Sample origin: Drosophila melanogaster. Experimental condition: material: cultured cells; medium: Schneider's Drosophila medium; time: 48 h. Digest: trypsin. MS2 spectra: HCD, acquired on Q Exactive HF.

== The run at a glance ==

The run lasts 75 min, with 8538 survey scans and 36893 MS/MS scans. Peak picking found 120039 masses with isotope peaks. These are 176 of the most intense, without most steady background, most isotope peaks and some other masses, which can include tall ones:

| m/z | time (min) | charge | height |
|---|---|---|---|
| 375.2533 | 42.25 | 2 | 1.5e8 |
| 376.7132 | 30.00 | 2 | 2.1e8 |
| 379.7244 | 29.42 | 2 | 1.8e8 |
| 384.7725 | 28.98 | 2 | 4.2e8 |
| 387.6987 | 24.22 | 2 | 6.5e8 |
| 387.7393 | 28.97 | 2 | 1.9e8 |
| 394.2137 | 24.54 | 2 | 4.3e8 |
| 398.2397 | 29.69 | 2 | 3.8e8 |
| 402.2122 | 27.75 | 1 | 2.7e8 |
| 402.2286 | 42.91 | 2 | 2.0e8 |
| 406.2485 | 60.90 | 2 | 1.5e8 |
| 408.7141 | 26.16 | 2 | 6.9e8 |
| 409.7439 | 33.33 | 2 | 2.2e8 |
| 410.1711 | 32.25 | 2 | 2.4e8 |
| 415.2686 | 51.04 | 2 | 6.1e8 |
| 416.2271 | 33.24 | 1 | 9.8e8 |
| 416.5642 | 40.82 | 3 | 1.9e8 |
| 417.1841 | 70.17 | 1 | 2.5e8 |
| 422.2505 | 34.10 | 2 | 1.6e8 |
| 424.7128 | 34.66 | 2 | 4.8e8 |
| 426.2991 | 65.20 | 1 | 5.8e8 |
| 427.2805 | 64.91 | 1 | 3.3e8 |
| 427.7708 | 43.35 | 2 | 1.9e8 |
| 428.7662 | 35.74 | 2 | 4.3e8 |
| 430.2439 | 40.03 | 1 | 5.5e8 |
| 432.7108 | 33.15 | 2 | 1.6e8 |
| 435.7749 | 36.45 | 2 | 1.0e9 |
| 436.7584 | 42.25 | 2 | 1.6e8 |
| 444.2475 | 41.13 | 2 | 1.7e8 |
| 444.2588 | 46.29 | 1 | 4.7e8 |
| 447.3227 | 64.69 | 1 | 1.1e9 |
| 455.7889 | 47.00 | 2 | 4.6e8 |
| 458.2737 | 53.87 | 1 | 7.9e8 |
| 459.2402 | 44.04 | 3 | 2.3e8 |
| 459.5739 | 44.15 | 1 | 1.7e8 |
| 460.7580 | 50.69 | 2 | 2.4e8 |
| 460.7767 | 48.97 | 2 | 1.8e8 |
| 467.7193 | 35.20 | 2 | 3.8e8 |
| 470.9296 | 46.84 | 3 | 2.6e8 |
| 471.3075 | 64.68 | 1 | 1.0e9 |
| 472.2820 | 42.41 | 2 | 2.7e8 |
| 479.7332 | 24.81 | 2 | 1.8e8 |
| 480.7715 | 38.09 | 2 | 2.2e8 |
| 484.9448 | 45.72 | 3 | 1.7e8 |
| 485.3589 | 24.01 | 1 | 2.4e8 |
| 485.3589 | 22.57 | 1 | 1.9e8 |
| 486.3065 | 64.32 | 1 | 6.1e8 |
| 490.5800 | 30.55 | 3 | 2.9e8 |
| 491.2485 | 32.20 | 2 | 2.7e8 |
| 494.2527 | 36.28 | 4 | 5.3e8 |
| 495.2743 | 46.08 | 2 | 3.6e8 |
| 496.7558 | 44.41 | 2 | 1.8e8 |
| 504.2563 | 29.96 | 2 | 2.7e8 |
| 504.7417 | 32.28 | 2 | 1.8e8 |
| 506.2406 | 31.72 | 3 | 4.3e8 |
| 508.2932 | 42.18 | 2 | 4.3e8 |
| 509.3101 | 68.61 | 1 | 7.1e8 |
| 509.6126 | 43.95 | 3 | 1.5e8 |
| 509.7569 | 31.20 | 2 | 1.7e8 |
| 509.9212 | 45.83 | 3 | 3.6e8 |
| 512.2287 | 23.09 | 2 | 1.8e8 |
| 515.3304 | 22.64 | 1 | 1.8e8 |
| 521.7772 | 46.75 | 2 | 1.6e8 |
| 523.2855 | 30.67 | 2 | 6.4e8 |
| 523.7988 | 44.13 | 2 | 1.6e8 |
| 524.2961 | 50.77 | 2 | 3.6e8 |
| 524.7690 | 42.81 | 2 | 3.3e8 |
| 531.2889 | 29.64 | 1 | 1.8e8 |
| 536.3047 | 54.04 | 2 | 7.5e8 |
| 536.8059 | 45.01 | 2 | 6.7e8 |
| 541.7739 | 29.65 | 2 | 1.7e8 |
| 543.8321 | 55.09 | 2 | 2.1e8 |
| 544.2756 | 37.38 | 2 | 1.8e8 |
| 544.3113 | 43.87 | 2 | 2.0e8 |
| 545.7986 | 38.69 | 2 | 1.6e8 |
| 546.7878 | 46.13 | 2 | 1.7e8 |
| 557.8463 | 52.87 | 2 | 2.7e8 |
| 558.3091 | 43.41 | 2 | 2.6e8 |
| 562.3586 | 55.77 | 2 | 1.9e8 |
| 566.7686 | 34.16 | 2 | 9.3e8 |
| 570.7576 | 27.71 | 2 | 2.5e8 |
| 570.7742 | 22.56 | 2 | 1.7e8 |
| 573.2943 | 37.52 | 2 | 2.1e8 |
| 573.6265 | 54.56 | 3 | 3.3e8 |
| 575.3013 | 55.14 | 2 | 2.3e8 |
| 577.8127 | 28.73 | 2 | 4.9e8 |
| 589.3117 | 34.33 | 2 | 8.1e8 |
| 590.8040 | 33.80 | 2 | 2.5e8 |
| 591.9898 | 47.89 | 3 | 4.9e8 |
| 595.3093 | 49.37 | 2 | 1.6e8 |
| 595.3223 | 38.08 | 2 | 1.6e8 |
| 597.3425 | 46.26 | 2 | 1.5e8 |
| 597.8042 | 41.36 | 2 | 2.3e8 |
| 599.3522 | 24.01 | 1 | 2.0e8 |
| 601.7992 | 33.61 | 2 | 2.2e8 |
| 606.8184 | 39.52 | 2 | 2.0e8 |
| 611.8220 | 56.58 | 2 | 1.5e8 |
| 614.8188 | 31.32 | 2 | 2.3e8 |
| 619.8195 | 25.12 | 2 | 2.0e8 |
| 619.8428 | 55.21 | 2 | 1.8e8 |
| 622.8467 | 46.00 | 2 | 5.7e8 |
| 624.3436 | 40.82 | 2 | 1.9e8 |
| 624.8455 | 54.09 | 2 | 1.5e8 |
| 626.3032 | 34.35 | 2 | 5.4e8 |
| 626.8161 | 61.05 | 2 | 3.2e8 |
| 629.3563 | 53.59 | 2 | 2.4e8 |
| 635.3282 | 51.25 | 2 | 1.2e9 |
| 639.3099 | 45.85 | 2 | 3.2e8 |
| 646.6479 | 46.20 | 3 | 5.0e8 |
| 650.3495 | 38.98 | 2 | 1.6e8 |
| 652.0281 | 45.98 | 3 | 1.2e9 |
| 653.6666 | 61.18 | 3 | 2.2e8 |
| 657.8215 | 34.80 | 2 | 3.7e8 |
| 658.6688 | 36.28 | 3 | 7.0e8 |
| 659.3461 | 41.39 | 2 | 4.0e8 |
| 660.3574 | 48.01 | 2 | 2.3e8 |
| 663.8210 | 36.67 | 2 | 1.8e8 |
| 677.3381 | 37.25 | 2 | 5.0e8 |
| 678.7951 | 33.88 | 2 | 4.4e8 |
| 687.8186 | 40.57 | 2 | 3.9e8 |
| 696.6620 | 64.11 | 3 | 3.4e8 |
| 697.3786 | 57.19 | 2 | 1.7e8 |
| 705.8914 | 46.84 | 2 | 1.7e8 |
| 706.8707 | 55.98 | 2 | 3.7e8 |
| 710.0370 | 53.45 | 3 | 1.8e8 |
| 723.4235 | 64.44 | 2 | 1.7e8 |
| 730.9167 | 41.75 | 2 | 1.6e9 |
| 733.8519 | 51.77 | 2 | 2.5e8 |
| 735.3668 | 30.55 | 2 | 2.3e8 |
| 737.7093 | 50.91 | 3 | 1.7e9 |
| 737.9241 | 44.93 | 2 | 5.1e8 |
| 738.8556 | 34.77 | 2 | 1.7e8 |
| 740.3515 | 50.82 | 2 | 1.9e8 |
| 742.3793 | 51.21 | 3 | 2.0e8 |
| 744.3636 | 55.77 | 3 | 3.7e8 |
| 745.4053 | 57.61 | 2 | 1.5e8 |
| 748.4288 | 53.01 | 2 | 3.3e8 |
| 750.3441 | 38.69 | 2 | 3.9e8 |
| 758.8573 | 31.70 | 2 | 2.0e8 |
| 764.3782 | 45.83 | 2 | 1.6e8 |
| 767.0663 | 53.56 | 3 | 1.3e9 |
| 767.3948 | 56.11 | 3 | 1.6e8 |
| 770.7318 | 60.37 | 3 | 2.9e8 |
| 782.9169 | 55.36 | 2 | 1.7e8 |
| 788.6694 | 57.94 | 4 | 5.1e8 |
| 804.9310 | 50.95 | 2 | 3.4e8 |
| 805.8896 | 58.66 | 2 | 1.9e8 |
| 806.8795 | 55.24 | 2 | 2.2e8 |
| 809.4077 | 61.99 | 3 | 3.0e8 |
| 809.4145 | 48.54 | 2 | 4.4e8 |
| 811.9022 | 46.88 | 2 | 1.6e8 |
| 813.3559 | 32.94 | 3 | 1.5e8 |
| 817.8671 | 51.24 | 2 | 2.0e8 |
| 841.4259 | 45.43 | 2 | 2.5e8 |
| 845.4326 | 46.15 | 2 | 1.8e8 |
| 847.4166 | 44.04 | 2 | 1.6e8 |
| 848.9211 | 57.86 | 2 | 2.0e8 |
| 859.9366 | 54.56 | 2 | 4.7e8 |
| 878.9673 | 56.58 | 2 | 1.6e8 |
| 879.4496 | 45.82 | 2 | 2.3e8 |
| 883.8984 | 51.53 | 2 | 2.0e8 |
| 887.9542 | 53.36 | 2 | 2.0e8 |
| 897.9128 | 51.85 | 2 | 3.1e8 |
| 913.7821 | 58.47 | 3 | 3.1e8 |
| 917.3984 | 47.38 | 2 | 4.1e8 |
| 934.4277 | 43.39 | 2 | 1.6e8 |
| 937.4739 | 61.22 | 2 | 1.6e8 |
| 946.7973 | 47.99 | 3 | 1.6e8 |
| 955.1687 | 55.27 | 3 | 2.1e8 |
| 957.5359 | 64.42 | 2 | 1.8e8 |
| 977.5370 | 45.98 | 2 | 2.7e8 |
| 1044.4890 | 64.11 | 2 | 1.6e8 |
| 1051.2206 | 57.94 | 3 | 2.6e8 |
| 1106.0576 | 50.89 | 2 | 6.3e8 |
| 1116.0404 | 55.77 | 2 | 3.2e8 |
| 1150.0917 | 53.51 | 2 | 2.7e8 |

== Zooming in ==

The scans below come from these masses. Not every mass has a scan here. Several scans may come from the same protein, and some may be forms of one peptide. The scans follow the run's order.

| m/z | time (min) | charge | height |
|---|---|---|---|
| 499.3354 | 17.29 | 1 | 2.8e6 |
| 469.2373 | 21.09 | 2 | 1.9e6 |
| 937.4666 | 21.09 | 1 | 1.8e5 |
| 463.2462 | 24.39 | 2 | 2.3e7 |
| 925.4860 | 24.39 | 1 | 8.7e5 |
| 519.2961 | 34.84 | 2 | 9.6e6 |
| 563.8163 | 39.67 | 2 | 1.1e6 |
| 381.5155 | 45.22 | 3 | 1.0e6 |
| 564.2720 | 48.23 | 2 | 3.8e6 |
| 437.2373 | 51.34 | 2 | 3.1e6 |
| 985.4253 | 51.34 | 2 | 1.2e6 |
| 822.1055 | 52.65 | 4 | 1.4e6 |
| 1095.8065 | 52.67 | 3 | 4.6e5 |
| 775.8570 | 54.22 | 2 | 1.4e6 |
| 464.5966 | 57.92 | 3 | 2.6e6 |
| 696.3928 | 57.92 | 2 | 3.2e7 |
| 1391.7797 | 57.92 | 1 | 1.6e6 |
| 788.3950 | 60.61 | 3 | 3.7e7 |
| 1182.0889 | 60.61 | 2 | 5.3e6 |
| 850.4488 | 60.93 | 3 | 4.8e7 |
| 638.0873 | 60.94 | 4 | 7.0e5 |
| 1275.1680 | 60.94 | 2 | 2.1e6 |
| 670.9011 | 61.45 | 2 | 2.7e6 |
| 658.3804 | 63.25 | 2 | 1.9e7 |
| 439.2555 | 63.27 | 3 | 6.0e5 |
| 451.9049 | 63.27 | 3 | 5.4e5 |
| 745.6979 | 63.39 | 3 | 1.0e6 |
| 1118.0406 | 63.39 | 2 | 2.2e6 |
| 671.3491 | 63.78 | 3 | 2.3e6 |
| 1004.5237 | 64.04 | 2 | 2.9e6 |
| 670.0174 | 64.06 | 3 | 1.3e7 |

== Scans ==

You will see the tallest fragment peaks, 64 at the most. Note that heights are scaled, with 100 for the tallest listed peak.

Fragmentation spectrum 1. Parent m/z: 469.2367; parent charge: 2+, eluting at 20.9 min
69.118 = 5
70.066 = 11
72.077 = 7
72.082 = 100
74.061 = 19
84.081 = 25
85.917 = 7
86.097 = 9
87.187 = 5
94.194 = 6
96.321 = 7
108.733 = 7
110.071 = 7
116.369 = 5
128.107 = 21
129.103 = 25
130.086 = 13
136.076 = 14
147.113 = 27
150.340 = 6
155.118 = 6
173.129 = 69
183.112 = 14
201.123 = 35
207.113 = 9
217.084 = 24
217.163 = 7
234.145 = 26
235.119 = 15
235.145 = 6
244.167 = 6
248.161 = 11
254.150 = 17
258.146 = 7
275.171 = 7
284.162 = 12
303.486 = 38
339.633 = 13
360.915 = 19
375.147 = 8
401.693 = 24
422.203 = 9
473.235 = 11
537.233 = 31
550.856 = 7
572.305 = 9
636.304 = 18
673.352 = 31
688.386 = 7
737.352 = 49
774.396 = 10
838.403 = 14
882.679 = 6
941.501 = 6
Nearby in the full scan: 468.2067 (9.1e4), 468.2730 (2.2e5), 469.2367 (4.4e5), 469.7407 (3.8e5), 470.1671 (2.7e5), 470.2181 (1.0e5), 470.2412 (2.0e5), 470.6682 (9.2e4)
Best match: VTTVDM[+15.9949]QK, 99%
From: Chloride intracellular channel Clic (Clic, Q9VY78)
What each peak is: y1 (147.11), y2 (275.17), y3 (422.20), y4 (537.23), y5 (636.30), y6 (737.35), y7 (838.40), b2 (201.12), y1-H2O (129.10), y1-NH3 (130.09), y2-NH3 (258.15), y4-CH4SO (473.24), y5-CH4SO (572.31), y6-CH4SO (673.35), y7-CH4SO (774.40), b2-H2O (183.11), b3-H2O (284.16), a2 (173.13), immonium V (72.08), immonium T (74.06), immonium K-NH3 (84.08)

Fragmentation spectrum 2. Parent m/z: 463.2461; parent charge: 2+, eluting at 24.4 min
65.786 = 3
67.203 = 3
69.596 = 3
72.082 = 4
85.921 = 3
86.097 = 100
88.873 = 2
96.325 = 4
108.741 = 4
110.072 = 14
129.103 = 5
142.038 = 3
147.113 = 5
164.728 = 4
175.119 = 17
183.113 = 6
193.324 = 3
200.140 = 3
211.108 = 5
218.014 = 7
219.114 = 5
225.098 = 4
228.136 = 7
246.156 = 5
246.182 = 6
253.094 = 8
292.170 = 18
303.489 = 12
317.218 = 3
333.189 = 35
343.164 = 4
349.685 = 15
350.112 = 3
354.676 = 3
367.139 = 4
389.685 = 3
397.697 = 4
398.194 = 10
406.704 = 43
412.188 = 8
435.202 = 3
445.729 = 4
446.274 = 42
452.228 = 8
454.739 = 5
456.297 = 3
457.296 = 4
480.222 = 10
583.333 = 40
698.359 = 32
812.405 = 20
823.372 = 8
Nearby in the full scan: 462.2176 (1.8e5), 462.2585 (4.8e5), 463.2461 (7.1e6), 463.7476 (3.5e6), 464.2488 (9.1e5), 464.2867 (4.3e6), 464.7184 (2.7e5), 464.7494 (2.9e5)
Best match: INDHLSAR, 99%
From: Chloride intracellular channel Clic (Clic, Q9VY78)
What each peak is: y1 (175.12), y2 (246.16), y3 (333.19), y4 (446.27), y5 (583.33), y5++ (292.17), y6 (698.36), y6++ (349.69), y7 (812.41), y7++ (406.70), b2 (228.14), b3 (343.16), b4 (480.22), y7-H2O++ (397.70), y7-NH3++ (398.19), b2-NH3 (211.11), a2 (200.14), a4 (452.23), parent-NH3++ (454.74), internal-DH-CO (225.10), internal-DH (253.09), internal-NDH (367.14), immonium L/I (86.10), immonium H (110.07)

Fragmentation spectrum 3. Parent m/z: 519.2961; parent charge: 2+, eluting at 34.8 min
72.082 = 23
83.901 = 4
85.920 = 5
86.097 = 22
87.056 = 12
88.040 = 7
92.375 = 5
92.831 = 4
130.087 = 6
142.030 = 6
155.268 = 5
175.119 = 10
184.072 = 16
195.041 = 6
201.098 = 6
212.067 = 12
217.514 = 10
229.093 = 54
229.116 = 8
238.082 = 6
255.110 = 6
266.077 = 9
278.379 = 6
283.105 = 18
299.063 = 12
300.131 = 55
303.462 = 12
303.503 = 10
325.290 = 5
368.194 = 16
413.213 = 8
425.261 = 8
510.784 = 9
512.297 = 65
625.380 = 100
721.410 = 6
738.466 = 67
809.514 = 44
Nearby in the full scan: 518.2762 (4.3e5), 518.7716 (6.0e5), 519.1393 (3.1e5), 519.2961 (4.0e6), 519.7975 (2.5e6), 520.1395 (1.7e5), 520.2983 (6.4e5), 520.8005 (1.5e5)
Best match: NNALLSHLR, 99%
From: Chloride intracellular channel Clic (Clic, Q9VY78)
What each peak is: y1 (175.12), y3 (425.26), y4 (512.30), y5 (625.38), y6 (738.47), b2 (229.09), b3 (300.13), b4 (413.21), b2-NH3 (212.07), b3-NH3 (283.11), a1 (87.06), a2 (201.10), parent-NH3++ (510.78), immonium L/I (86.10)

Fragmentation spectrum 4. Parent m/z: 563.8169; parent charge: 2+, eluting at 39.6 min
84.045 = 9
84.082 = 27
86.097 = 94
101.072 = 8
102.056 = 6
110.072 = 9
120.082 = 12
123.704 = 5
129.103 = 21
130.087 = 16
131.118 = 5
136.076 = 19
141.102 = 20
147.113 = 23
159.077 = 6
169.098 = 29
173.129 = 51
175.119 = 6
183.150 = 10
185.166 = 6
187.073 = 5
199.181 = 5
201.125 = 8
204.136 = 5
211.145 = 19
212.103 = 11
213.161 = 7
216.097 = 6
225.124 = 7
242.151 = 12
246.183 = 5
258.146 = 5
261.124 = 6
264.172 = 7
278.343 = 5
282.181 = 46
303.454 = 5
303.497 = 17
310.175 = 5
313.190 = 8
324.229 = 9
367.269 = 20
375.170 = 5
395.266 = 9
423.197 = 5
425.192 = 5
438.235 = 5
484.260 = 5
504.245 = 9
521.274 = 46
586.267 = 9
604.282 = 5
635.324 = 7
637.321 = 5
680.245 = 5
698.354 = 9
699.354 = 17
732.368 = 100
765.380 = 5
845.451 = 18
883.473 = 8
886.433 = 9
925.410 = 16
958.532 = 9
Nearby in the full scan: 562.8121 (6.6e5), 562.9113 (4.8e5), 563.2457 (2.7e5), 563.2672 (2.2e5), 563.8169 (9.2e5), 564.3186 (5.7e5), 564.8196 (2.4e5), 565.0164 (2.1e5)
Best match: APLIPNPNYK, 99%
From: SD17909p (Cnx99A, Q86P47)
What each peak is: y1 (147.11), y2 (310.18), y4 (521.27), y6 (732.37), y7 (845.45), y8 (958.53), b2 (169.10), b3 (282.18), b4 (395.27), y1-H2O (129.10), y1-NH3 (130.09), y4-NH3 (504.25), b3-H2O (264.17), a2 (141.10), a4 (367.27), internal-PL-CO (183.15), internal-PL (211.15), internal-PN (212.10), internal-PLI (324.23), internal-PNPN (423.20), internal-PNPNY (586.27), immonium K-NH3 (84.08), immonium L/I (86.10), immonium Y (136.08)

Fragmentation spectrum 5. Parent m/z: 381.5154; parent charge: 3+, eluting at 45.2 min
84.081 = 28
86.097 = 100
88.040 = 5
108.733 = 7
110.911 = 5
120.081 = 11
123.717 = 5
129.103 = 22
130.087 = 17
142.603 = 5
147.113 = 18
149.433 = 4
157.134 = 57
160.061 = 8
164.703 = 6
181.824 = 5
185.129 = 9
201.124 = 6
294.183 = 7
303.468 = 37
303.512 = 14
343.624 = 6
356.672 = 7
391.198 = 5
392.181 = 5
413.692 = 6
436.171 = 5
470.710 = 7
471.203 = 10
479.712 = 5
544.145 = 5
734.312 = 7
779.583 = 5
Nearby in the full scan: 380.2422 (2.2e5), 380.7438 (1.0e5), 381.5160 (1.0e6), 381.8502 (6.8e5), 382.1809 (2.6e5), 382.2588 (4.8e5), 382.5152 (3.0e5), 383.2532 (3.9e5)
Best match: unknown

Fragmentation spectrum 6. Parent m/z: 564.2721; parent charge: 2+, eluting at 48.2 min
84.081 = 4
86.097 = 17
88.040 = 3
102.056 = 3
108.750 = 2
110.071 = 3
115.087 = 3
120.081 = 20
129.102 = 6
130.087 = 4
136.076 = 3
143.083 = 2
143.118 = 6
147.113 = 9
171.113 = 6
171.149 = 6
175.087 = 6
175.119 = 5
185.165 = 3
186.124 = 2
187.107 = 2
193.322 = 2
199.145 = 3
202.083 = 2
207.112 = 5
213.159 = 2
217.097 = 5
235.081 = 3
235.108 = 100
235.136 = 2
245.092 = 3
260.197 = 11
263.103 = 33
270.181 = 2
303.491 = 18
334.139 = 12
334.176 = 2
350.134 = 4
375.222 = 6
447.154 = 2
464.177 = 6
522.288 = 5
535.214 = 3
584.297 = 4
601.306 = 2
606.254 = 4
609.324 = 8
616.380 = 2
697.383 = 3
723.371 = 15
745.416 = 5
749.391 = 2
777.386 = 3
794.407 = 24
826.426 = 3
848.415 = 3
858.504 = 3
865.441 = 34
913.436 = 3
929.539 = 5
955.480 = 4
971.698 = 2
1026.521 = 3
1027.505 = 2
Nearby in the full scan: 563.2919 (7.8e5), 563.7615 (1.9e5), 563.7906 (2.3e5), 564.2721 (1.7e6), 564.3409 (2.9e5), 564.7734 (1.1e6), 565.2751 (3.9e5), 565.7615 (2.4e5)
Best match: DFAANSFDIK, 99%
From: SD17909p (Cnx99A, Q86P47)
What each peak is: y1 (147.11), y2 (260.20), y3 (375.22), y4 (522.29), y5 (609.32), y6 (723.37), y7 (794.41), y8 (865.44), b2 (263.10), b3 (334.14), b6 (606.25), y1-H2O (129.10), y1-NH3 (130.09), y7-NH3 (777.39), y8-NH3 (848.42), b2-H2O (245.09), a1 (88.04), a2 (235.11), internal-AA-CO (115.09), internal-AA (143.08), internal-NS (202.08), internal-SFD (350.13), internal-NSFD (464.18), immonium K-NH3 (84.08), immonium L/I (86.10), immonium F (120.08)

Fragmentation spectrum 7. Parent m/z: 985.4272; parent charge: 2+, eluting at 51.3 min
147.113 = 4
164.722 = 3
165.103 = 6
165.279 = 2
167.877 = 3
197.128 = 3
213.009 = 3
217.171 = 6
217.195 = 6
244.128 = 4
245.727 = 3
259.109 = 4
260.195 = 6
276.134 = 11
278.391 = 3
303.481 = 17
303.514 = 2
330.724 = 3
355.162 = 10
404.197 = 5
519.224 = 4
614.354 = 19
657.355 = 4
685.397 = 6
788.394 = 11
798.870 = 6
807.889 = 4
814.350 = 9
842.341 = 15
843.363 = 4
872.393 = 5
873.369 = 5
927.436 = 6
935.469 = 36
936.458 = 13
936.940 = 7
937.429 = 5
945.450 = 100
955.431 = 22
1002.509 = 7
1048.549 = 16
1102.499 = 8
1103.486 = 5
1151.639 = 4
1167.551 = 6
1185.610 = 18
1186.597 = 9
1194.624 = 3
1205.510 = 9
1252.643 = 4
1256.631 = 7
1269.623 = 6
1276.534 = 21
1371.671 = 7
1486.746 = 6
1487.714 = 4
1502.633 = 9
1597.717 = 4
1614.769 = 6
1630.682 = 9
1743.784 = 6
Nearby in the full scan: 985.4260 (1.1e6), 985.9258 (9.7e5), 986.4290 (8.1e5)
Best match: no confident match

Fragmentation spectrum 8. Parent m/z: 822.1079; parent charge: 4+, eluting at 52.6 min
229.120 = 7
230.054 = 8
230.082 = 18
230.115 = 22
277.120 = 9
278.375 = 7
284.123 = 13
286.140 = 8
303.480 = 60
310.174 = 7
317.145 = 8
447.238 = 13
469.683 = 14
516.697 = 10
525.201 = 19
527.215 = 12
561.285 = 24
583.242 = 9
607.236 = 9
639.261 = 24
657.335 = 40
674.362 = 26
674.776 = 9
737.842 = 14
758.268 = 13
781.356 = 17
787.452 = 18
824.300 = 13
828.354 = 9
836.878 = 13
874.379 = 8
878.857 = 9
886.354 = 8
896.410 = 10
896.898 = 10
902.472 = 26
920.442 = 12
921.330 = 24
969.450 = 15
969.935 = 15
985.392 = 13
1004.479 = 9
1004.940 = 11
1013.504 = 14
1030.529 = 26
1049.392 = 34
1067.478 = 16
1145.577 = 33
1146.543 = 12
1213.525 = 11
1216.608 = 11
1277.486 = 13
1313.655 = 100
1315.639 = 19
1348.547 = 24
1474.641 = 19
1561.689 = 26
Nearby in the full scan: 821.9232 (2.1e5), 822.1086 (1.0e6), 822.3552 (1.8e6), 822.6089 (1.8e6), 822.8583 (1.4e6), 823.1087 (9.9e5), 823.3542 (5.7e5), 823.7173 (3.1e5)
Best match: YM[+15.9949]YHM[+15.9949]YQLDAFTQSC[+58.0055]PADQDIINHYK, 90%
From: Chloride intracellular channel Clic (Clic, Q9VY78)
What each peak is: y2 (310.17), y3 (447.24), y4 (561.29), y5 (674.36), y6 (787.45), y7 (902.47), y8 (1030.53), y9 (1145.58), y10 (1216.61), y11 (1313.66), y11++ (657.34), y12 (1474.64), y12++ (737.84), y13 (1561.69), y13++ (781.36), y16++ (969.45), y17++ (1004.94), b5 (758.27), b6 (921.33), b7 (1049.39), b7++ (525.20), b9 (1277.49), b9++ (639.26), b10 (1348.55), b10++ (674.78), y8-NH3 (1013.50), y14-NH3++ (836.88), b7-CH4SO (985.39), internal-LD (229.12), internal-TQ (230.12), internal-PAD (284.12), internal-TQS (317.15), internal-PADQD (527.22)

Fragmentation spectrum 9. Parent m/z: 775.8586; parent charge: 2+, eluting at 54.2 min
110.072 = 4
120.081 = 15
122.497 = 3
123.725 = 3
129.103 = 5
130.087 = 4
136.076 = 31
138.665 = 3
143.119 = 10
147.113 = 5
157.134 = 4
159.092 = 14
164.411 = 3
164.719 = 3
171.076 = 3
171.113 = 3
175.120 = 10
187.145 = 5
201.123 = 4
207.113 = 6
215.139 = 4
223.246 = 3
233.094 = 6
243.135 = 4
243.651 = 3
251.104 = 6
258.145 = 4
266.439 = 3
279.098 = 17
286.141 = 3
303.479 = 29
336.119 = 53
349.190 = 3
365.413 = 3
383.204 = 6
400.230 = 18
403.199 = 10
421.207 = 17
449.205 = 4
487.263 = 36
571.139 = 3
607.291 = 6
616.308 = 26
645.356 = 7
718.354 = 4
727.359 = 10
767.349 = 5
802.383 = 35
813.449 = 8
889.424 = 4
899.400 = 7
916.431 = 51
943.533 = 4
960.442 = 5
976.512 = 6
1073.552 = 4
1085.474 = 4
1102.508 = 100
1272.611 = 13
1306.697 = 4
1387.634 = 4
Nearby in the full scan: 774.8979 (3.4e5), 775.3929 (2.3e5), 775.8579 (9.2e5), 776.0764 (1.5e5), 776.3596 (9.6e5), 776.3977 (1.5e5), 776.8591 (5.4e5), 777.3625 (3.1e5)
Best match: YDGIWNWESPQR, 99%
From: SD17909p (Cnx99A, Q86P47)
What each peak is: y1 (175.12), y3 (400.23), y4 (487.26), y5 (616.31), y6 (802.38), y7 (916.43), y8 (1102.51), y10 (1272.61), y11 (1387.63), b2 (279.10), b3 (336.12), b4 (449.21), y3-NH3 (383.20), y7-NH3 (899.40), y8-NH3 (1085.47), a2 (251.10), a4 (421.21), parent-NH3++ (767.35), internal-GI-CO (143.12), internal-GI (171.11), internal-DGI (286.14), immonium Y (136.08), immonium W (159.09)

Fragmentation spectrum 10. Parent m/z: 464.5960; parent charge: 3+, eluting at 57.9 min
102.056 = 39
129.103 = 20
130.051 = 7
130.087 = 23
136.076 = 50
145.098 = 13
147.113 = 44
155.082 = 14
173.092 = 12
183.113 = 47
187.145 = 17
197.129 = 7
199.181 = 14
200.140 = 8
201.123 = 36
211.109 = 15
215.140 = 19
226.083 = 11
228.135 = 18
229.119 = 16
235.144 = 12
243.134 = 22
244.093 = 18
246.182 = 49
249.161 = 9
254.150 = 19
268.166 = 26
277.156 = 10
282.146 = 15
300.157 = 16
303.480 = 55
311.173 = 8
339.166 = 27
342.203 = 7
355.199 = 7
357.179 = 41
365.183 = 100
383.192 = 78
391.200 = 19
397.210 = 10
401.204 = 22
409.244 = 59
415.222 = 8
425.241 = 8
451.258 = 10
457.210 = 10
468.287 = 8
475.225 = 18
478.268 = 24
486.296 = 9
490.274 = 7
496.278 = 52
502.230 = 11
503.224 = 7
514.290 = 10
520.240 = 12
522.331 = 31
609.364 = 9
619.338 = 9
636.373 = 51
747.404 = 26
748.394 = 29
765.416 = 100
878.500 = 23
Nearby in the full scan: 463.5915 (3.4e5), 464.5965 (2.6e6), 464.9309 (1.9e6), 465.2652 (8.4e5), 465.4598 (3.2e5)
Best match: EVATLIENLYVK, 99%
From: Chloride intracellular channel Clic (Clic, Q9VY78)
What each peak is: y1 (147.11), y2 (246.18), y3 (409.24), y4 (522.33), y5 (636.37), y6 (765.42), y7 (878.50), b2 (229.12), b3 (300.16), b4 (401.20), b5 (514.29), y1-H2O (129.10), y1-NH3 (130.09), y6-H2O (747.40), y6-NH3 (748.39), b2-H2O (211.11), b3-H2O (282.15), b4-H2O (383.19), b5-H2O (496.28), b6-H2O (609.36), a1 (102.06), a2 (201.12), a5 (486.30), internal-AT-CO (145.10), internal-AT-H2O (155.08), internal-AT (173.09), internal-TL-CO (187.15), internal-TL-H2O (197.13), internal-NL-CO (200.14), internal-TL (215.14), internal-EN-H2O (226.08), internal-NL (228.14), internal-IE (243.13), internal-EN (244.09), internal-LY-CO (249.16), internal-LY (277.16), internal-IEN-H2O (339.17), internal-IEN (357.18), internal-NLY (391.20), internal-ENLY (520.24), immonium Y (136.08)

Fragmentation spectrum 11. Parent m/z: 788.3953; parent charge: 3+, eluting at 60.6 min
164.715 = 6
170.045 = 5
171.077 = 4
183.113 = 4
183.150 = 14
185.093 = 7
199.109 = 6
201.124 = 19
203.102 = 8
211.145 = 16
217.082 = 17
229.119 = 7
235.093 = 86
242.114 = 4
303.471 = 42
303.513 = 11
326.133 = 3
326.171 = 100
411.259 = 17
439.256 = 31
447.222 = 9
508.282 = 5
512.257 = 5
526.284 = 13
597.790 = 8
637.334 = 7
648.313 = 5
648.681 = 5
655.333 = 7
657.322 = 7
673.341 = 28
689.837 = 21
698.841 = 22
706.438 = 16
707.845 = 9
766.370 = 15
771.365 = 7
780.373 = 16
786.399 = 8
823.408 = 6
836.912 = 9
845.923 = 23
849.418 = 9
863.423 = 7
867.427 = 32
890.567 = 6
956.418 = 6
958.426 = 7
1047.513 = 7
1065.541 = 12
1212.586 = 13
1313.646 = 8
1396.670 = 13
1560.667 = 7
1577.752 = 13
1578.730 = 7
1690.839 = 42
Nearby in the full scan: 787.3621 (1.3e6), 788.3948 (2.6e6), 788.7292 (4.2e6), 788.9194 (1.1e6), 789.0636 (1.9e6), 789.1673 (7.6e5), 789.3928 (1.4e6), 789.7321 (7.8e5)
Best match: KHEELETPTFTTYIPIDISE, 99%
From: Chloride intracellular channel Clic (Clic, Q9VY78)
What each peak is: y2 (235.09), y6 (673.34), b5 (637.33), b6 (766.37), b7 (867.43), b9 (1065.54), b10 (1212.59), b11 (1313.65), b11++ (657.32), b12++ (707.85), b13 (1577.75), b14 (1690.84), b14++ (845.92), y2-H2O (217.08), y6-H2O (655.33), b7-H2O (849.42), b9-H2O (1047.51), b10-H2O++ (597.79), b11-H2O++ (648.31), b12-H2O (1396.67), b12-H2O++ (698.84), b13-H2O++ (780.37), b14-H2O++ (836.91), internal-IS-H2O (183.11), internal-IP-CO (183.15), internal-TT-H2O (185.09), internal-TP (199.11), internal-IS (201.12), internal-TT (203.10), internal-IP (211.15), internal-ID (229.12), internal-PID (326.17), internal-IPID (439.26), internal-TPTF (447.22)

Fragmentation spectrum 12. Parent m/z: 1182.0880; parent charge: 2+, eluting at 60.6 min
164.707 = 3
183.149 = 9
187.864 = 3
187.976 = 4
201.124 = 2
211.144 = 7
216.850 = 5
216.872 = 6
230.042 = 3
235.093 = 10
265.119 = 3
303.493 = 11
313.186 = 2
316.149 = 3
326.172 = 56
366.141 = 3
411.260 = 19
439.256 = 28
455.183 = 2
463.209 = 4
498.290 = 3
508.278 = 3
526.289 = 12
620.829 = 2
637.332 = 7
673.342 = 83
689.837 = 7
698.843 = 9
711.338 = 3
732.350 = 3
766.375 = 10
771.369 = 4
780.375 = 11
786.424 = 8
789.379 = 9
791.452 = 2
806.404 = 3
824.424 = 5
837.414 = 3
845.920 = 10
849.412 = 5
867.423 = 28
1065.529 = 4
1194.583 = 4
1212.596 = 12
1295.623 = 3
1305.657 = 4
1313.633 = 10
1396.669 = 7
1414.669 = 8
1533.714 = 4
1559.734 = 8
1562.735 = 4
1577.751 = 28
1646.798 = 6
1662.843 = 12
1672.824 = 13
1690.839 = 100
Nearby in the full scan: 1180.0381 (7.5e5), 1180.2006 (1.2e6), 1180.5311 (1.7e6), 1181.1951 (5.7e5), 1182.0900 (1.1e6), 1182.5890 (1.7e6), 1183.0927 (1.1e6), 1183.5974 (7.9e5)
The same neutral mass as scan 11, at another charge and at about the same time. Recurring here: scan 11's b9, b10, b11, b13, b14, b14++, y2 and y6.
Best match: KHEELETPTFTTYIPIDISE, 99%
From: Chloride intracellular channel Clic (Clic, Q9VY78)
What each peak is: y2 (235.09), y4 (463.21), y6 (673.34), y7 (786.42), b5 (637.33), b6 (766.38), b7 (867.42), b9 (1065.53), b10 (1212.60), b11 (1313.63), b13 (1577.75), b13++ (789.38), b14 (1690.84), b14++ (845.92), b7-H2O (849.41), b10-H2O (1194.58), b11-H2O (1295.62), b12-H2O (1396.67), b12-H2O++ (698.84), b13-H2O (1559.73), b13-H2O++ (780.38), b14-H2O (1672.82), b14-NH3++ (837.41), a14 (1662.84), internal-IP-CO (183.15), internal-IS (201.12), internal-IP (211.14), internal-TY (265.12), internal-DIS (316.15), internal-PID (326.17), internal-IPID (439.26), internal-PIDIS (526.29), internal-PTFTTY (711.34)

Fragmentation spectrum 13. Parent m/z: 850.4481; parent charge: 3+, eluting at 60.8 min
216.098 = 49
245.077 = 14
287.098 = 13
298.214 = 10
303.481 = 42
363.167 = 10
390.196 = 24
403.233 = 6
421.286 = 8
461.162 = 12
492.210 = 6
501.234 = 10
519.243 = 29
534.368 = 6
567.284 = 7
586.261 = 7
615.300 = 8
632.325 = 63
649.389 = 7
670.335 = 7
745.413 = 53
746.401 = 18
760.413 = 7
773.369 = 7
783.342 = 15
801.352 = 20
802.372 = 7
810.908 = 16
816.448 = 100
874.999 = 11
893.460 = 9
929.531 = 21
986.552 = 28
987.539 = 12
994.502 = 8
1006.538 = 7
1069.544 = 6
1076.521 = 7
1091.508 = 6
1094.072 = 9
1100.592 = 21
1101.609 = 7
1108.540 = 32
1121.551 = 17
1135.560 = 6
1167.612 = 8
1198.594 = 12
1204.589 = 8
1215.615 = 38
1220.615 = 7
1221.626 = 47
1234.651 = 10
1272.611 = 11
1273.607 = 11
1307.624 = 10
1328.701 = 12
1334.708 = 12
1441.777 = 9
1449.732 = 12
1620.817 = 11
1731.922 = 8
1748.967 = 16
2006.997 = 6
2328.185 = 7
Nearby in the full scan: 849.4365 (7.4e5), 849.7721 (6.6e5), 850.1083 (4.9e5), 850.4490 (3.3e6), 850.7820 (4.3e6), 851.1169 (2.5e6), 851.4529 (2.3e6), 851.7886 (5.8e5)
Best match: TNFEATHPPILIDNGLAILENEK, 99%
From: Chloride intracellular channel Clic (Clic, Q9VY78)
What each peak is: y3 (390.20), y4 (519.24), y5 (632.33), y6 (745.41), y7 (816.45), y8 (929.53), y9 (986.55), y10 (1100.59), y11 (1215.62), y12 (1328.70), y13 (1441.78), y16 (1748.97), y16++ (875.00), y20++ (1094.07), y21++ (1167.61), b2 (216.10), b3 (363.17), b4 (492.21), b7 (801.35), b10 (1108.54), b11 (1221.63), b12 (1334.71), b13 (1449.73), b15 (1620.82), b15++ (810.91), y4-H2O (501.23), y5-NH3 (615.30), y11-NH3 (1198.59), y16-NH3 (1731.92), b7-H2O (783.34), b10-NH3 (1091.51), b11-NH3 (1204.59), internal-DNG (287.10), internal-LAI (298.21), internal-PPILI (534.37), internal-PPILID (649.39)

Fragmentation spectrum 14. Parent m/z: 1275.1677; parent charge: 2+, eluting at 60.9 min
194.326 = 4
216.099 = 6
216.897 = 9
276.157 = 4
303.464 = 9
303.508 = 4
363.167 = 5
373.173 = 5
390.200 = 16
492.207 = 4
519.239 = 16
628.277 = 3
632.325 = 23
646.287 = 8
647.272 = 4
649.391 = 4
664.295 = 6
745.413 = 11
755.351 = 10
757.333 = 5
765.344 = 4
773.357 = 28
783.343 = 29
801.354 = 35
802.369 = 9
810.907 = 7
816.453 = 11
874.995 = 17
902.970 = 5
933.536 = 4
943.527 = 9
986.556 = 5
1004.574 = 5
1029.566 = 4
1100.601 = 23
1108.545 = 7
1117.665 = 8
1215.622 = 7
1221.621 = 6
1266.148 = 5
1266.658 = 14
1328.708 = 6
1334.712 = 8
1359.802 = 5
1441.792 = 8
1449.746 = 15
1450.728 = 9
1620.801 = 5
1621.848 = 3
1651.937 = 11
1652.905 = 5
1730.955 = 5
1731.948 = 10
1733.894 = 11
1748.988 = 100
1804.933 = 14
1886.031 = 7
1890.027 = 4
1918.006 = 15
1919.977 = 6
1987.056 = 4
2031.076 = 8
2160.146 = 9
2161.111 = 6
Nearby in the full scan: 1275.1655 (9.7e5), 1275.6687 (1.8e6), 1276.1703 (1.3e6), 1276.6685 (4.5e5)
Same neutral mass as scan 13, in a different charge state and at about the same time. The peaks in common include scan 13's y7, y9, y10, y11, y12, y13, y16 and y16++.
Best match: TNFEATHPPILIDNGLAILENEK, 99%
From: Chloride intracellular channel Clic (Clic, Q9VY78)
What each peak is: y2 (276.16), y3 (390.20), y4 (519.24), y5 (632.33), y6 (745.41), y7 (816.45), y9 (986.56), y10 (1100.60), y11 (1215.62), y12 (1328.71), y13 (1441.79), y15 (1651.94), y16 (1748.99), y16++ (875.00), y17 (1886.03), y17++ (943.53), y18 (1987.06), y19++ (1029.57), b2 (216.10), b3 (363.17), b4 (492.21), b6 (664.30), b7 (801.35), b10 (1108.55), b11 (1221.62), b12 (1334.71), b13 (1449.75), b15 (1620.80), b15++ (810.91), b16 (1733.89), b17 (1804.93), b17++ (902.97), b18 (1918.01), b19 (2031.08), b20 (2160.15), y3-NH3 (373.17), y16-H2O (1730.96), y16-NH3 (1731.95), b6-H2O (646.29), b6-NH3 (647.27), b7-H2O (783.34), a7 (773.36), a18 (1890.03), parent-H2O++ (1266.15), parent-NH3++ (1266.66), internal-PPILID (649.39)

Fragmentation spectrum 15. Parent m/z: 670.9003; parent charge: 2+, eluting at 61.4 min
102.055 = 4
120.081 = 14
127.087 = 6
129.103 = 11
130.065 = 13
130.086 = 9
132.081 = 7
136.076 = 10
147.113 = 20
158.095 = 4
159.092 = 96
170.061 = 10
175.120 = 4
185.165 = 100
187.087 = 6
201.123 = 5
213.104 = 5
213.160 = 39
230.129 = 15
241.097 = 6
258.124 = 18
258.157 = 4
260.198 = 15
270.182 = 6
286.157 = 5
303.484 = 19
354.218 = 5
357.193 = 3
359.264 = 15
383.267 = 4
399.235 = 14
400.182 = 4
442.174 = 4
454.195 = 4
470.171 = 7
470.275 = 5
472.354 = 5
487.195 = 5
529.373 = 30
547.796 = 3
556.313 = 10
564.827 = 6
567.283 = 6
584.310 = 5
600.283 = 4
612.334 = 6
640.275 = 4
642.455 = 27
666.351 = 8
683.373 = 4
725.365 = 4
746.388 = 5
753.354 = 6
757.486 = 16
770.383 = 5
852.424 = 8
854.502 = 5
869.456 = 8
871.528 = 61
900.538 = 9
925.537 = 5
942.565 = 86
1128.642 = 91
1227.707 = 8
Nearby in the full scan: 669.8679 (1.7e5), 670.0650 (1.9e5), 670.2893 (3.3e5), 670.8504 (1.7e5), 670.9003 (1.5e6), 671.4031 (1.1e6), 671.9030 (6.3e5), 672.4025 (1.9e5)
Best match: IVWANDLGLVLK, 99%
From: SD17909p (Cnx99A, Q86P47)
What each peak is: y1 (147.11), y2 (260.20), y3 (359.26), y4 (472.35), y5 (529.37), y6 (642.46), y7 (757.49), y8 (871.53), y9 (942.57), y10 (1128.64), y10++ (564.83), y11 (1227.71), b2 (213.16), b3 (399.24), b4 (470.28), b8 (869.46), y1-H2O (129.10), y1-NH3 (130.09), y8-NH3 (854.50), y9-NH3 (925.54), y10-NH3++ (556.31), b8-NH3 (852.42), a2 (185.17), internal-WA-CO (230.13), internal-WA (258.12), internal-GLV (270.18), internal-VW (286.16), internal-VWA (357.19), internal-LGLV (383.27), internal-NDLG (400.18), internal-WAND (487.20), immonium W (159.09)

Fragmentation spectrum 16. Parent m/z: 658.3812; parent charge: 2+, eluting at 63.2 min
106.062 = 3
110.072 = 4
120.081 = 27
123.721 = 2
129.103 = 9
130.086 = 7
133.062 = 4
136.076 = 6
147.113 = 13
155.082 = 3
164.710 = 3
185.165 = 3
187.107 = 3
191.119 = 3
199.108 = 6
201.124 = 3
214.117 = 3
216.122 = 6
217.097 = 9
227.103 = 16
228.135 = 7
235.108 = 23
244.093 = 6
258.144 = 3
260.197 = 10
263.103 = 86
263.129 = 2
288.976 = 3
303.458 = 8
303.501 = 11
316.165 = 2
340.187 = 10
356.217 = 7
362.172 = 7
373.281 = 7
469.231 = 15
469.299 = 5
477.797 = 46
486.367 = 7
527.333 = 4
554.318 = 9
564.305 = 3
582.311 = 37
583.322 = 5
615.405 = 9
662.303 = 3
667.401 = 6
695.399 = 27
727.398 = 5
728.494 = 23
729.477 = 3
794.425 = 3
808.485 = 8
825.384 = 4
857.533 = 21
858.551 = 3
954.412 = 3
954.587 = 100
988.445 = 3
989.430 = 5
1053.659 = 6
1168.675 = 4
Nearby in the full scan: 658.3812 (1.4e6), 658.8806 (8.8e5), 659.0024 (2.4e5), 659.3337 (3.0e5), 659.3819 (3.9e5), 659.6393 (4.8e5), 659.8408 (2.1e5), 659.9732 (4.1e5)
Best match: FDVPEIELIIK, 99%
From: Chloride intracellular channel Clic (Clic, Q9VY78)
What each peak is: y1 (147.11), y2 (260.20), y3 (373.28), y4 (486.37), y5 (615.41), y6 (728.49), y7 (857.53), y8 (954.59), y8++ (477.80), y9 (1053.66), y9++ (527.33), y10 (1168.68), b2 (263.10), b3 (362.17), y1-H2O (129.10), y1-NH3 (130.09), a2 (235.11), internal-PE-CO (199.11), internal-PE (227.10), internal-PEI (340.19), internal-IEL (356.22), internal-PEIE (469.23), internal-IELI (469.30), internal-PEIEL (582.31), internal-PEIELI (695.40), immonium F (120.08)

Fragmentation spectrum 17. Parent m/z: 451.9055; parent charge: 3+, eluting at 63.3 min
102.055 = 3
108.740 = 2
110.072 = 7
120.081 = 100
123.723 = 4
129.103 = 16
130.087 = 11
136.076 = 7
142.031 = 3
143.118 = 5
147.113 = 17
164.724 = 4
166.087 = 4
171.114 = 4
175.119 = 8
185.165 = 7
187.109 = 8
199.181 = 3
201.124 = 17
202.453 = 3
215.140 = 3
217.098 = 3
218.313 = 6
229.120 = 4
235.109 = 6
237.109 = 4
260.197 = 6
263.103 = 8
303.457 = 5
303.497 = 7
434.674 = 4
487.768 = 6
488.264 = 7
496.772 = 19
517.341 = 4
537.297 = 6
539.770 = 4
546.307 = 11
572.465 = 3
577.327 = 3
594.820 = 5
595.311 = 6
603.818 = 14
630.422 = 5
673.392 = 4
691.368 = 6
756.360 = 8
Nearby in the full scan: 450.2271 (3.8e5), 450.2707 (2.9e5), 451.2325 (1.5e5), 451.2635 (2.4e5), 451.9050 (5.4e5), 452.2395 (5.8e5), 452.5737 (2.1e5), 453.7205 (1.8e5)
Against scan 16, the neutral mass is about 37.95 Da heavier. Shared peaks include that scan's b2, y1 and y2. Shifted by that mass, divided by the ion's charge: scan 16's y8++ to 496.77, y9++ to 546.31.
Best match: FDVPEIELIIK + a calcium ion in place of two protons (+37.947 Da) (site open), 90%
From: Chloride intracellular channel Clic (Clic, Q9VY78)
What each peak is: y1 (147.11), y2 (260.20), y8++ (496.77), y9++ (546.31), y10++ (603.82), b2 (263.10), y1-H2O (129.10), y1-NH3 (130.09), y8-H2O++ (487.77), y9-H2O++ (537.30), y10-H2O++ (594.82), y10-NH3++ (595.31), a2 (235.11), immonium E (102.06), immonium F (120.08)

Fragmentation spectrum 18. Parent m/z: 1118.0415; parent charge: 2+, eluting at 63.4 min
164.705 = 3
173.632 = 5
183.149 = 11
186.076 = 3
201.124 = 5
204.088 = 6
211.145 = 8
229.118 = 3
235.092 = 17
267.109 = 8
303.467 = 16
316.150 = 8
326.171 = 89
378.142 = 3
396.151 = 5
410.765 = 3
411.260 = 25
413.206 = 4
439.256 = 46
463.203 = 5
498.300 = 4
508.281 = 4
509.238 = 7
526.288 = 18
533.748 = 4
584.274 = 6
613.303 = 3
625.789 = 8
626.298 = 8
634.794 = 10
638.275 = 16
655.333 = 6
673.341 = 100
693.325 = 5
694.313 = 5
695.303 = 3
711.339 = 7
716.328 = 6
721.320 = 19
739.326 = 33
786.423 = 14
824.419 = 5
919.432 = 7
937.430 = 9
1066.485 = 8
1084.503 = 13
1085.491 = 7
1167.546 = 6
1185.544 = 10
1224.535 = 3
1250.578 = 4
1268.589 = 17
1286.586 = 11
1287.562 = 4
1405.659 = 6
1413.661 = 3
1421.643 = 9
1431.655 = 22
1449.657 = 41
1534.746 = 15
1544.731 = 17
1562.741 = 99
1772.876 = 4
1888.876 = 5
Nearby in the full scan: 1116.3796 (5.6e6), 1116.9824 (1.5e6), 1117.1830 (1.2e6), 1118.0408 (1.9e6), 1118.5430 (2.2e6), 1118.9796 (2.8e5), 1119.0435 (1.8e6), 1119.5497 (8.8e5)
Against scan 12, the neutral mass is about 128.09 Da lighter. Recurring here: scan 12's y2, y4, y6 and y7. Moved by the same mass: scan 12's b5 to 509.24 (b4 here), b6 to 638.28 (b5 here), b7 to 739.33 (b6 here), b9 to 937.43 (b8 here), b10 to 1084.50 (b9 here).
Best match: HEELETPTFTTYIPIDISE, 99%
From: Chloride intracellular channel Clic (Clic, Q9VY78)
What each peak is: y2 (235.09), y4 (463.20), y6 (673.34), y7 (786.42), b2 (267.11), b3 (396.15), b4 (509.24), b5 (638.28), b6 (739.33), b8 (937.43), b9 (1084.50), b10 (1185.54), b11 (1286.59), b12 (1449.66), b13 (1562.74), b15 (1772.88), y6-H2O (655.33), b3-H2O (378.14), b6-H2O (721.32), b8-H2O (919.43), b9-H2O (1066.49), b9-H2O++ (533.75), b10-H2O (1167.55), b10-H2O++ (584.27), b11-H2O (1268.59), b11-H2O++ (634.79), b12-H2O (1431.66), b12-H2O++ (716.33), b13-H2O (1544.73), a13 (1534.75), internal-IP-CO (183.15), internal-IS (201.12), internal-IP (211.15), internal-ID (229.12), internal-DIS (316.15), internal-PID (326.17), internal-IPID (439.26), internal-PIDIS (526.29), internal-PTFTTY (711.34)

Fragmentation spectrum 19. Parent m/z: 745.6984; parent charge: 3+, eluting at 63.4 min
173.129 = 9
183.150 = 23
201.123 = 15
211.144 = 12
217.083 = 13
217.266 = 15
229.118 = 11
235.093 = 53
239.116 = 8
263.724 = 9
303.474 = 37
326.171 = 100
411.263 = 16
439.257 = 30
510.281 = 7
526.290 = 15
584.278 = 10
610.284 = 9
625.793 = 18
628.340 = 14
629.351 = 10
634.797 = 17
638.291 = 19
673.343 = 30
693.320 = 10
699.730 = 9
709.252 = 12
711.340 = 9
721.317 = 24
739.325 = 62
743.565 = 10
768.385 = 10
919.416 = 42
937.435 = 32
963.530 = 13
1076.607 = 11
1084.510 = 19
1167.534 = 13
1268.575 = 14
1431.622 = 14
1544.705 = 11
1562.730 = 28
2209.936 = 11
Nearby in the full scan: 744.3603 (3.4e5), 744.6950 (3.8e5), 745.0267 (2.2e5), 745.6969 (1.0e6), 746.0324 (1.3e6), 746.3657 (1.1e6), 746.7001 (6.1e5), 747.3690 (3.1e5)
Same neutral mass as scan 18, in a different charge state and at about the same time. Recurring here: that scan's b5, b6, b8, b9, b13, y2 and y6.
Best match: HEELETPTFTTYIPIDISE, 90%
From: Chloride intracellular channel Clic (Clic, Q9VY78)
What each peak is: y2 (235.09), y6 (673.34), b5 (638.29), b6 (739.33), b8 (937.44), b9 (1084.51), b13 (1562.73), y2-H2O (217.08), b6-H2O (721.32), b8-H2O (919.42), b10-H2O (1167.53), b10-H2O++ (584.28), b11-H2O (1268.58), b11-H2O++ (634.80), b12-H2O (1431.62), b13-H2O (1544.71), a2 (239.12), a5 (610.28), internal-IS-CO (173.13), internal-IP-CO (183.15), internal-IS (201.12), internal-IP (211.14), internal-ID (229.12), internal-PID (326.17), internal-IPID (439.26), internal-PIDIS (526.29), internal-PTFTTY (711.34)

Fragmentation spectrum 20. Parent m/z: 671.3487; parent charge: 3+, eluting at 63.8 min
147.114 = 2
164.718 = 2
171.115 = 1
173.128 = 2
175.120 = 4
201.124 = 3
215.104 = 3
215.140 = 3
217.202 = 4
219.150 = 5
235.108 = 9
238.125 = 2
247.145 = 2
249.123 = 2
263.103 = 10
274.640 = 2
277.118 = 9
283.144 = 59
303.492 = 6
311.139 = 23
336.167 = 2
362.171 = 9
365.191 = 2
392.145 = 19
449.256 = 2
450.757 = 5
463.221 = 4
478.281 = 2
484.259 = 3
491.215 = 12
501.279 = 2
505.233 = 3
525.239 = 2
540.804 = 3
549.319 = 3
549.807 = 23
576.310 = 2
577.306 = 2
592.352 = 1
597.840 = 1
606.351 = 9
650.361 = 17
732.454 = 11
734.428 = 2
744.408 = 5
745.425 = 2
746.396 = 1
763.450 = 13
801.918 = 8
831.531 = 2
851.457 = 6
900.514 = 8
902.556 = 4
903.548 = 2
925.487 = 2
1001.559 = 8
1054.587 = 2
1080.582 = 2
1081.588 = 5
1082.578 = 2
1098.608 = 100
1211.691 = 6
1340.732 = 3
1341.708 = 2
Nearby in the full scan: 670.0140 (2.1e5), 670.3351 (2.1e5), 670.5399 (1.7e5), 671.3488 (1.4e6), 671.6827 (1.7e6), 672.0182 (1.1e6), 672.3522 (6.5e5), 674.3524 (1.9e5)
Best match: YFVDFEIPTHLTALW[+3.9949]R, 90%
From: Chloride intracellular channel Clic (Clic, Q9VY78)
What each peak is: y1 (175.12), y2 (365.19), y3 (478.28), y4 (549.32), y5 (650.36), y6 (763.45), y7 (900.51), y7++ (450.76), y8 (1001.56), y8++ (501.28), y9 (1098.61), y9++ (549.81), y10 (1211.69), y10++ (606.35), y11 (1340.73), y12++ (744.41), y13++ (801.92), y14++ (851.46), b2 (311.14), b4 (525.24), y6-H2O (745.43), y9-H2O (1080.58), y9-NH3 (1081.59), y9-H2O++ (540.80), y10-NH3++ (597.84), a2 (283.14), internal-VD (215.10), internal-LT (215.14), internal-FV-CO (219.15), internal-DF-CO (235.11), internal-FV (247.15), internal-FE-CO (249.12), internal-DF (263.10), internal-FE (277.12), internal-PTH (336.17), internal-FVD (362.17), internal-DFE (392.15), internal-IPTH (449.26), internal-VDFE (491.22), internal-DFEI (505.23)

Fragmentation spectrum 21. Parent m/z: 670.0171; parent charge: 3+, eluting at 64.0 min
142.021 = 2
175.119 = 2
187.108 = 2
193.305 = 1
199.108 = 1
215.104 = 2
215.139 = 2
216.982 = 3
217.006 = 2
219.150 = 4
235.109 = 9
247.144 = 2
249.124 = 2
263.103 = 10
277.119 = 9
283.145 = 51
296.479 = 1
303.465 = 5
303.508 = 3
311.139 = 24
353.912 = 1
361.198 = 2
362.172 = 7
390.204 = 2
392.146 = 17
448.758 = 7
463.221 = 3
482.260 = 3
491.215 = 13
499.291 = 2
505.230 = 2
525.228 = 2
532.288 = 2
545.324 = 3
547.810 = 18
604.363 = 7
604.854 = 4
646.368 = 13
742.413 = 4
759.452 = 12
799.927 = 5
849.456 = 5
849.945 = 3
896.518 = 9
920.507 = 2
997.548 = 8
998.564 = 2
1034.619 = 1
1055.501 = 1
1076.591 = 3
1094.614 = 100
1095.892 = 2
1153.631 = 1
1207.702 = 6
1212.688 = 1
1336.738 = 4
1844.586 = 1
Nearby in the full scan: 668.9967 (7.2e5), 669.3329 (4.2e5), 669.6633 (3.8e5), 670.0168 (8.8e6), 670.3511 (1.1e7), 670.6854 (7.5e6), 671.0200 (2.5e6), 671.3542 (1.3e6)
Relative to scan 20, the neutral mass is about 3.99 Da lighter. Recurring here: that scan's b2, b4 and y1. Shifted by that mass: that scan's y2 to 361.20, y4 to 545.32, y5 to 646.37, y6 to 759.45, y7 to 896.52.
Best match: YFVDFEIPTHLTALWR, 99%
From: Chloride intracellular channel Clic (Clic, Q9VY78)
What each peak is: y1 (175.12), y2 (361.20), y4 (545.32), y5 (646.37), y6 (759.45), y7 (896.52), y7++ (448.76), y8 (997.55), y8++ (499.29), y9 (1094.61), y9++ (547.81), y10 (1207.70), y11 (1336.74), y12++ (742.41), y13++ (799.93), y14++ (849.46), b2 (311.14), b4 (525.23), y9-H2O (1076.59), a2 (283.15), internal-VD-CO (187.11), internal-PT (199.11), internal-VD (215.10), internal-LT (215.14), internal-FV-CO (219.15), internal-DF-CO (235.11), internal-FV (247.14), internal-FE-CO (249.12), internal-DF (263.10), internal-FE (277.12), internal-FVD (362.17), internal-FEI (390.20), internal-DFE (392.15), internal-VDFE (491.22), internal-DFEI (505.23)

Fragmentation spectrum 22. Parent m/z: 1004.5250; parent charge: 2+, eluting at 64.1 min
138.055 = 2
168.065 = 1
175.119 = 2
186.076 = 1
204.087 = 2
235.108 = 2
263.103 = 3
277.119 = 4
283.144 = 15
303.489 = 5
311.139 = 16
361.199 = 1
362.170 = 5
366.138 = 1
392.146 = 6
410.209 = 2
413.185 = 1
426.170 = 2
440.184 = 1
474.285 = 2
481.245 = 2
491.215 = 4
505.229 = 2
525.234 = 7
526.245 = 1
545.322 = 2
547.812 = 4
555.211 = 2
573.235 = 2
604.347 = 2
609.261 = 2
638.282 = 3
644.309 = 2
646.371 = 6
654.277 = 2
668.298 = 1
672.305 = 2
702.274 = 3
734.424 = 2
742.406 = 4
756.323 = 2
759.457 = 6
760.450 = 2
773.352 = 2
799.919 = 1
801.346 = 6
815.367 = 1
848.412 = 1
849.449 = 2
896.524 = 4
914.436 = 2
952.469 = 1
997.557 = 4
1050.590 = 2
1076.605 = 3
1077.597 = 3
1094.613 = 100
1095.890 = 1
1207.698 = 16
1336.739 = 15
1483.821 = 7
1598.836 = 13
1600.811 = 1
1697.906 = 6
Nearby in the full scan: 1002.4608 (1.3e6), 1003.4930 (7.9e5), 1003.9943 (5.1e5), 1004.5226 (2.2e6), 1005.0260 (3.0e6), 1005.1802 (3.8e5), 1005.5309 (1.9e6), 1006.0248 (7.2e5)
The same neutral mass as scan 21, at another charge and at about the same time. The peaks in common include that scan's y8, y9, y9++, y10, y11, y12++, y13++ and y14++.
Best match: YFVDFEIPTHLTALWR, 99%
From: Chloride intracellular channel Clic (Clic, Q9VY78)
What each peak is: y1 (175.12), y2 (361.20), y3 (474.29), y4 (545.32), y5 (646.37), y6 (759.46), y7 (896.52), y8 (997.56), y9 (1094.61), y9++ (547.81), y10 (1207.70), y10++ (604.35), y11 (1336.74), y12 (1483.82), y12++ (742.41), y13 (1598.84), y13++ (799.92), y14 (1697.91), y14++ (849.45), b2 (311.14), b3 (410.21), b4 (525.23), b5 (672.31), b6 (801.35), b7 (914.44), y9-H2O (1076.61), y9-NH3 (1077.60), a2 (283.14), a5 (644.31), a6 (773.35), internal-DF-CO (235.11), internal-DF (263.10), internal-FE (277.12), internal-FVD (362.17), internal-DFE (392.15), internal-VDFE (491.22), internal-DFEI (505.23)

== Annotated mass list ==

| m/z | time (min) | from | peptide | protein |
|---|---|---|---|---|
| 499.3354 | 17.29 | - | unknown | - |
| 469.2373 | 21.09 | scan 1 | VTTVDM[+15.9949]QK | Clic |
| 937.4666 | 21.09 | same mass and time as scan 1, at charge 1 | VTTVDM[+15.9949]QK | Clic |
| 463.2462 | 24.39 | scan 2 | INDHLSAR | Clic |
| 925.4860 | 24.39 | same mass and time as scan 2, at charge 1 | INDHLSAR | Clic |
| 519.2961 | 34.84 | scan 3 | NNALLSHLR | Clic |
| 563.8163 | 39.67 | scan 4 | APLIPNPNYK | Cnx99A |
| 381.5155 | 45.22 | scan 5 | unknown | - |
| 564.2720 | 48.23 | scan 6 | DFAANSFDIK | Cnx99A |
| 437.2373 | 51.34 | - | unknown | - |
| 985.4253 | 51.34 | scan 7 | unknown | - |
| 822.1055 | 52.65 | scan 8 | YM[+15.9949]YHM[+15.9949]YQLDAFTQSC[+58.0055]PADQDIINHYK | Clic |
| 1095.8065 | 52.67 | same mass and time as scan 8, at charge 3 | YM[+15.9949]YHM[+15.9949]YQLDAFTQSC[+58.0055]PADQDIINHYK | Clic |
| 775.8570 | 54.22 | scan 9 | YDGIWNWESPQR | Cnx99A |
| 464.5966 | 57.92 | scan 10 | EVATLIENLYVK | Clic |
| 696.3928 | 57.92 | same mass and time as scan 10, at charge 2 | EVATLIENLYVK | Clic |
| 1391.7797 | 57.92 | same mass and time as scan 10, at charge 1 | EVATLIENLYVK | Clic |
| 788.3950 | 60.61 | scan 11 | KHEELETPTFTTYIPIDISE | Clic |
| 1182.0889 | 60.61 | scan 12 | KHEELETPTFTTYIPIDISE | Clic |
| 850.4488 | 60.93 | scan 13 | TNFEATHPPILIDNGLAILENEK | Clic |
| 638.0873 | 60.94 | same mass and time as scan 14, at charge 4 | TNFEATHPPILIDNGLAILENEK | Clic |
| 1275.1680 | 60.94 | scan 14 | TNFEATHPPILIDNGLAILENEK | Clic |
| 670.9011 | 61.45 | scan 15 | IVWANDLGLVLK | Cnx99A |
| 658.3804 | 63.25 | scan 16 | FDVPEIELIIK | Clic |
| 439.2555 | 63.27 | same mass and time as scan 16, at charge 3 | FDVPEIELIIK | Clic |
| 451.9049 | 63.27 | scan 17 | FDVPEIELIIK and a calcium ion in place of two protons (+37.947 Da), position not fixed by the fragments | Clic |
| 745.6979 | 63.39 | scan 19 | HEELETPTFTTYIPIDISE | Clic |
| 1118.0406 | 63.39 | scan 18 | HEELETPTFTTYIPIDISE | Clic |
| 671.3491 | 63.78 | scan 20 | YFVDFEIPTHLTALW[+3.9949]R | Clic |
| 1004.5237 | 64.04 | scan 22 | YFVDFEIPTHLTALWR | Clic |
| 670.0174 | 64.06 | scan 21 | YFVDFEIPTHLTALWR | Clic |

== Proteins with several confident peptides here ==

- Scans 1, 2, 3, 8, 10, 11, 12, 13, 14, 16, 17, 18, 19, 20, 21 and 22: 10 peptides of Chloride intracellular channel Clic (Clic, Q9VY78). These scans cover residues 18-28, 63-70, 77-99, 120-131, 144-152, 154-161, 191-232 and 241-260 of its 260 residues.
- Scans 4, 6, 9 and 15: 4 peptides of SD17909p (Cnx99A, Q86P47). These scans cover residues 177-200, 450-459 and 528-537 of its 677 residues.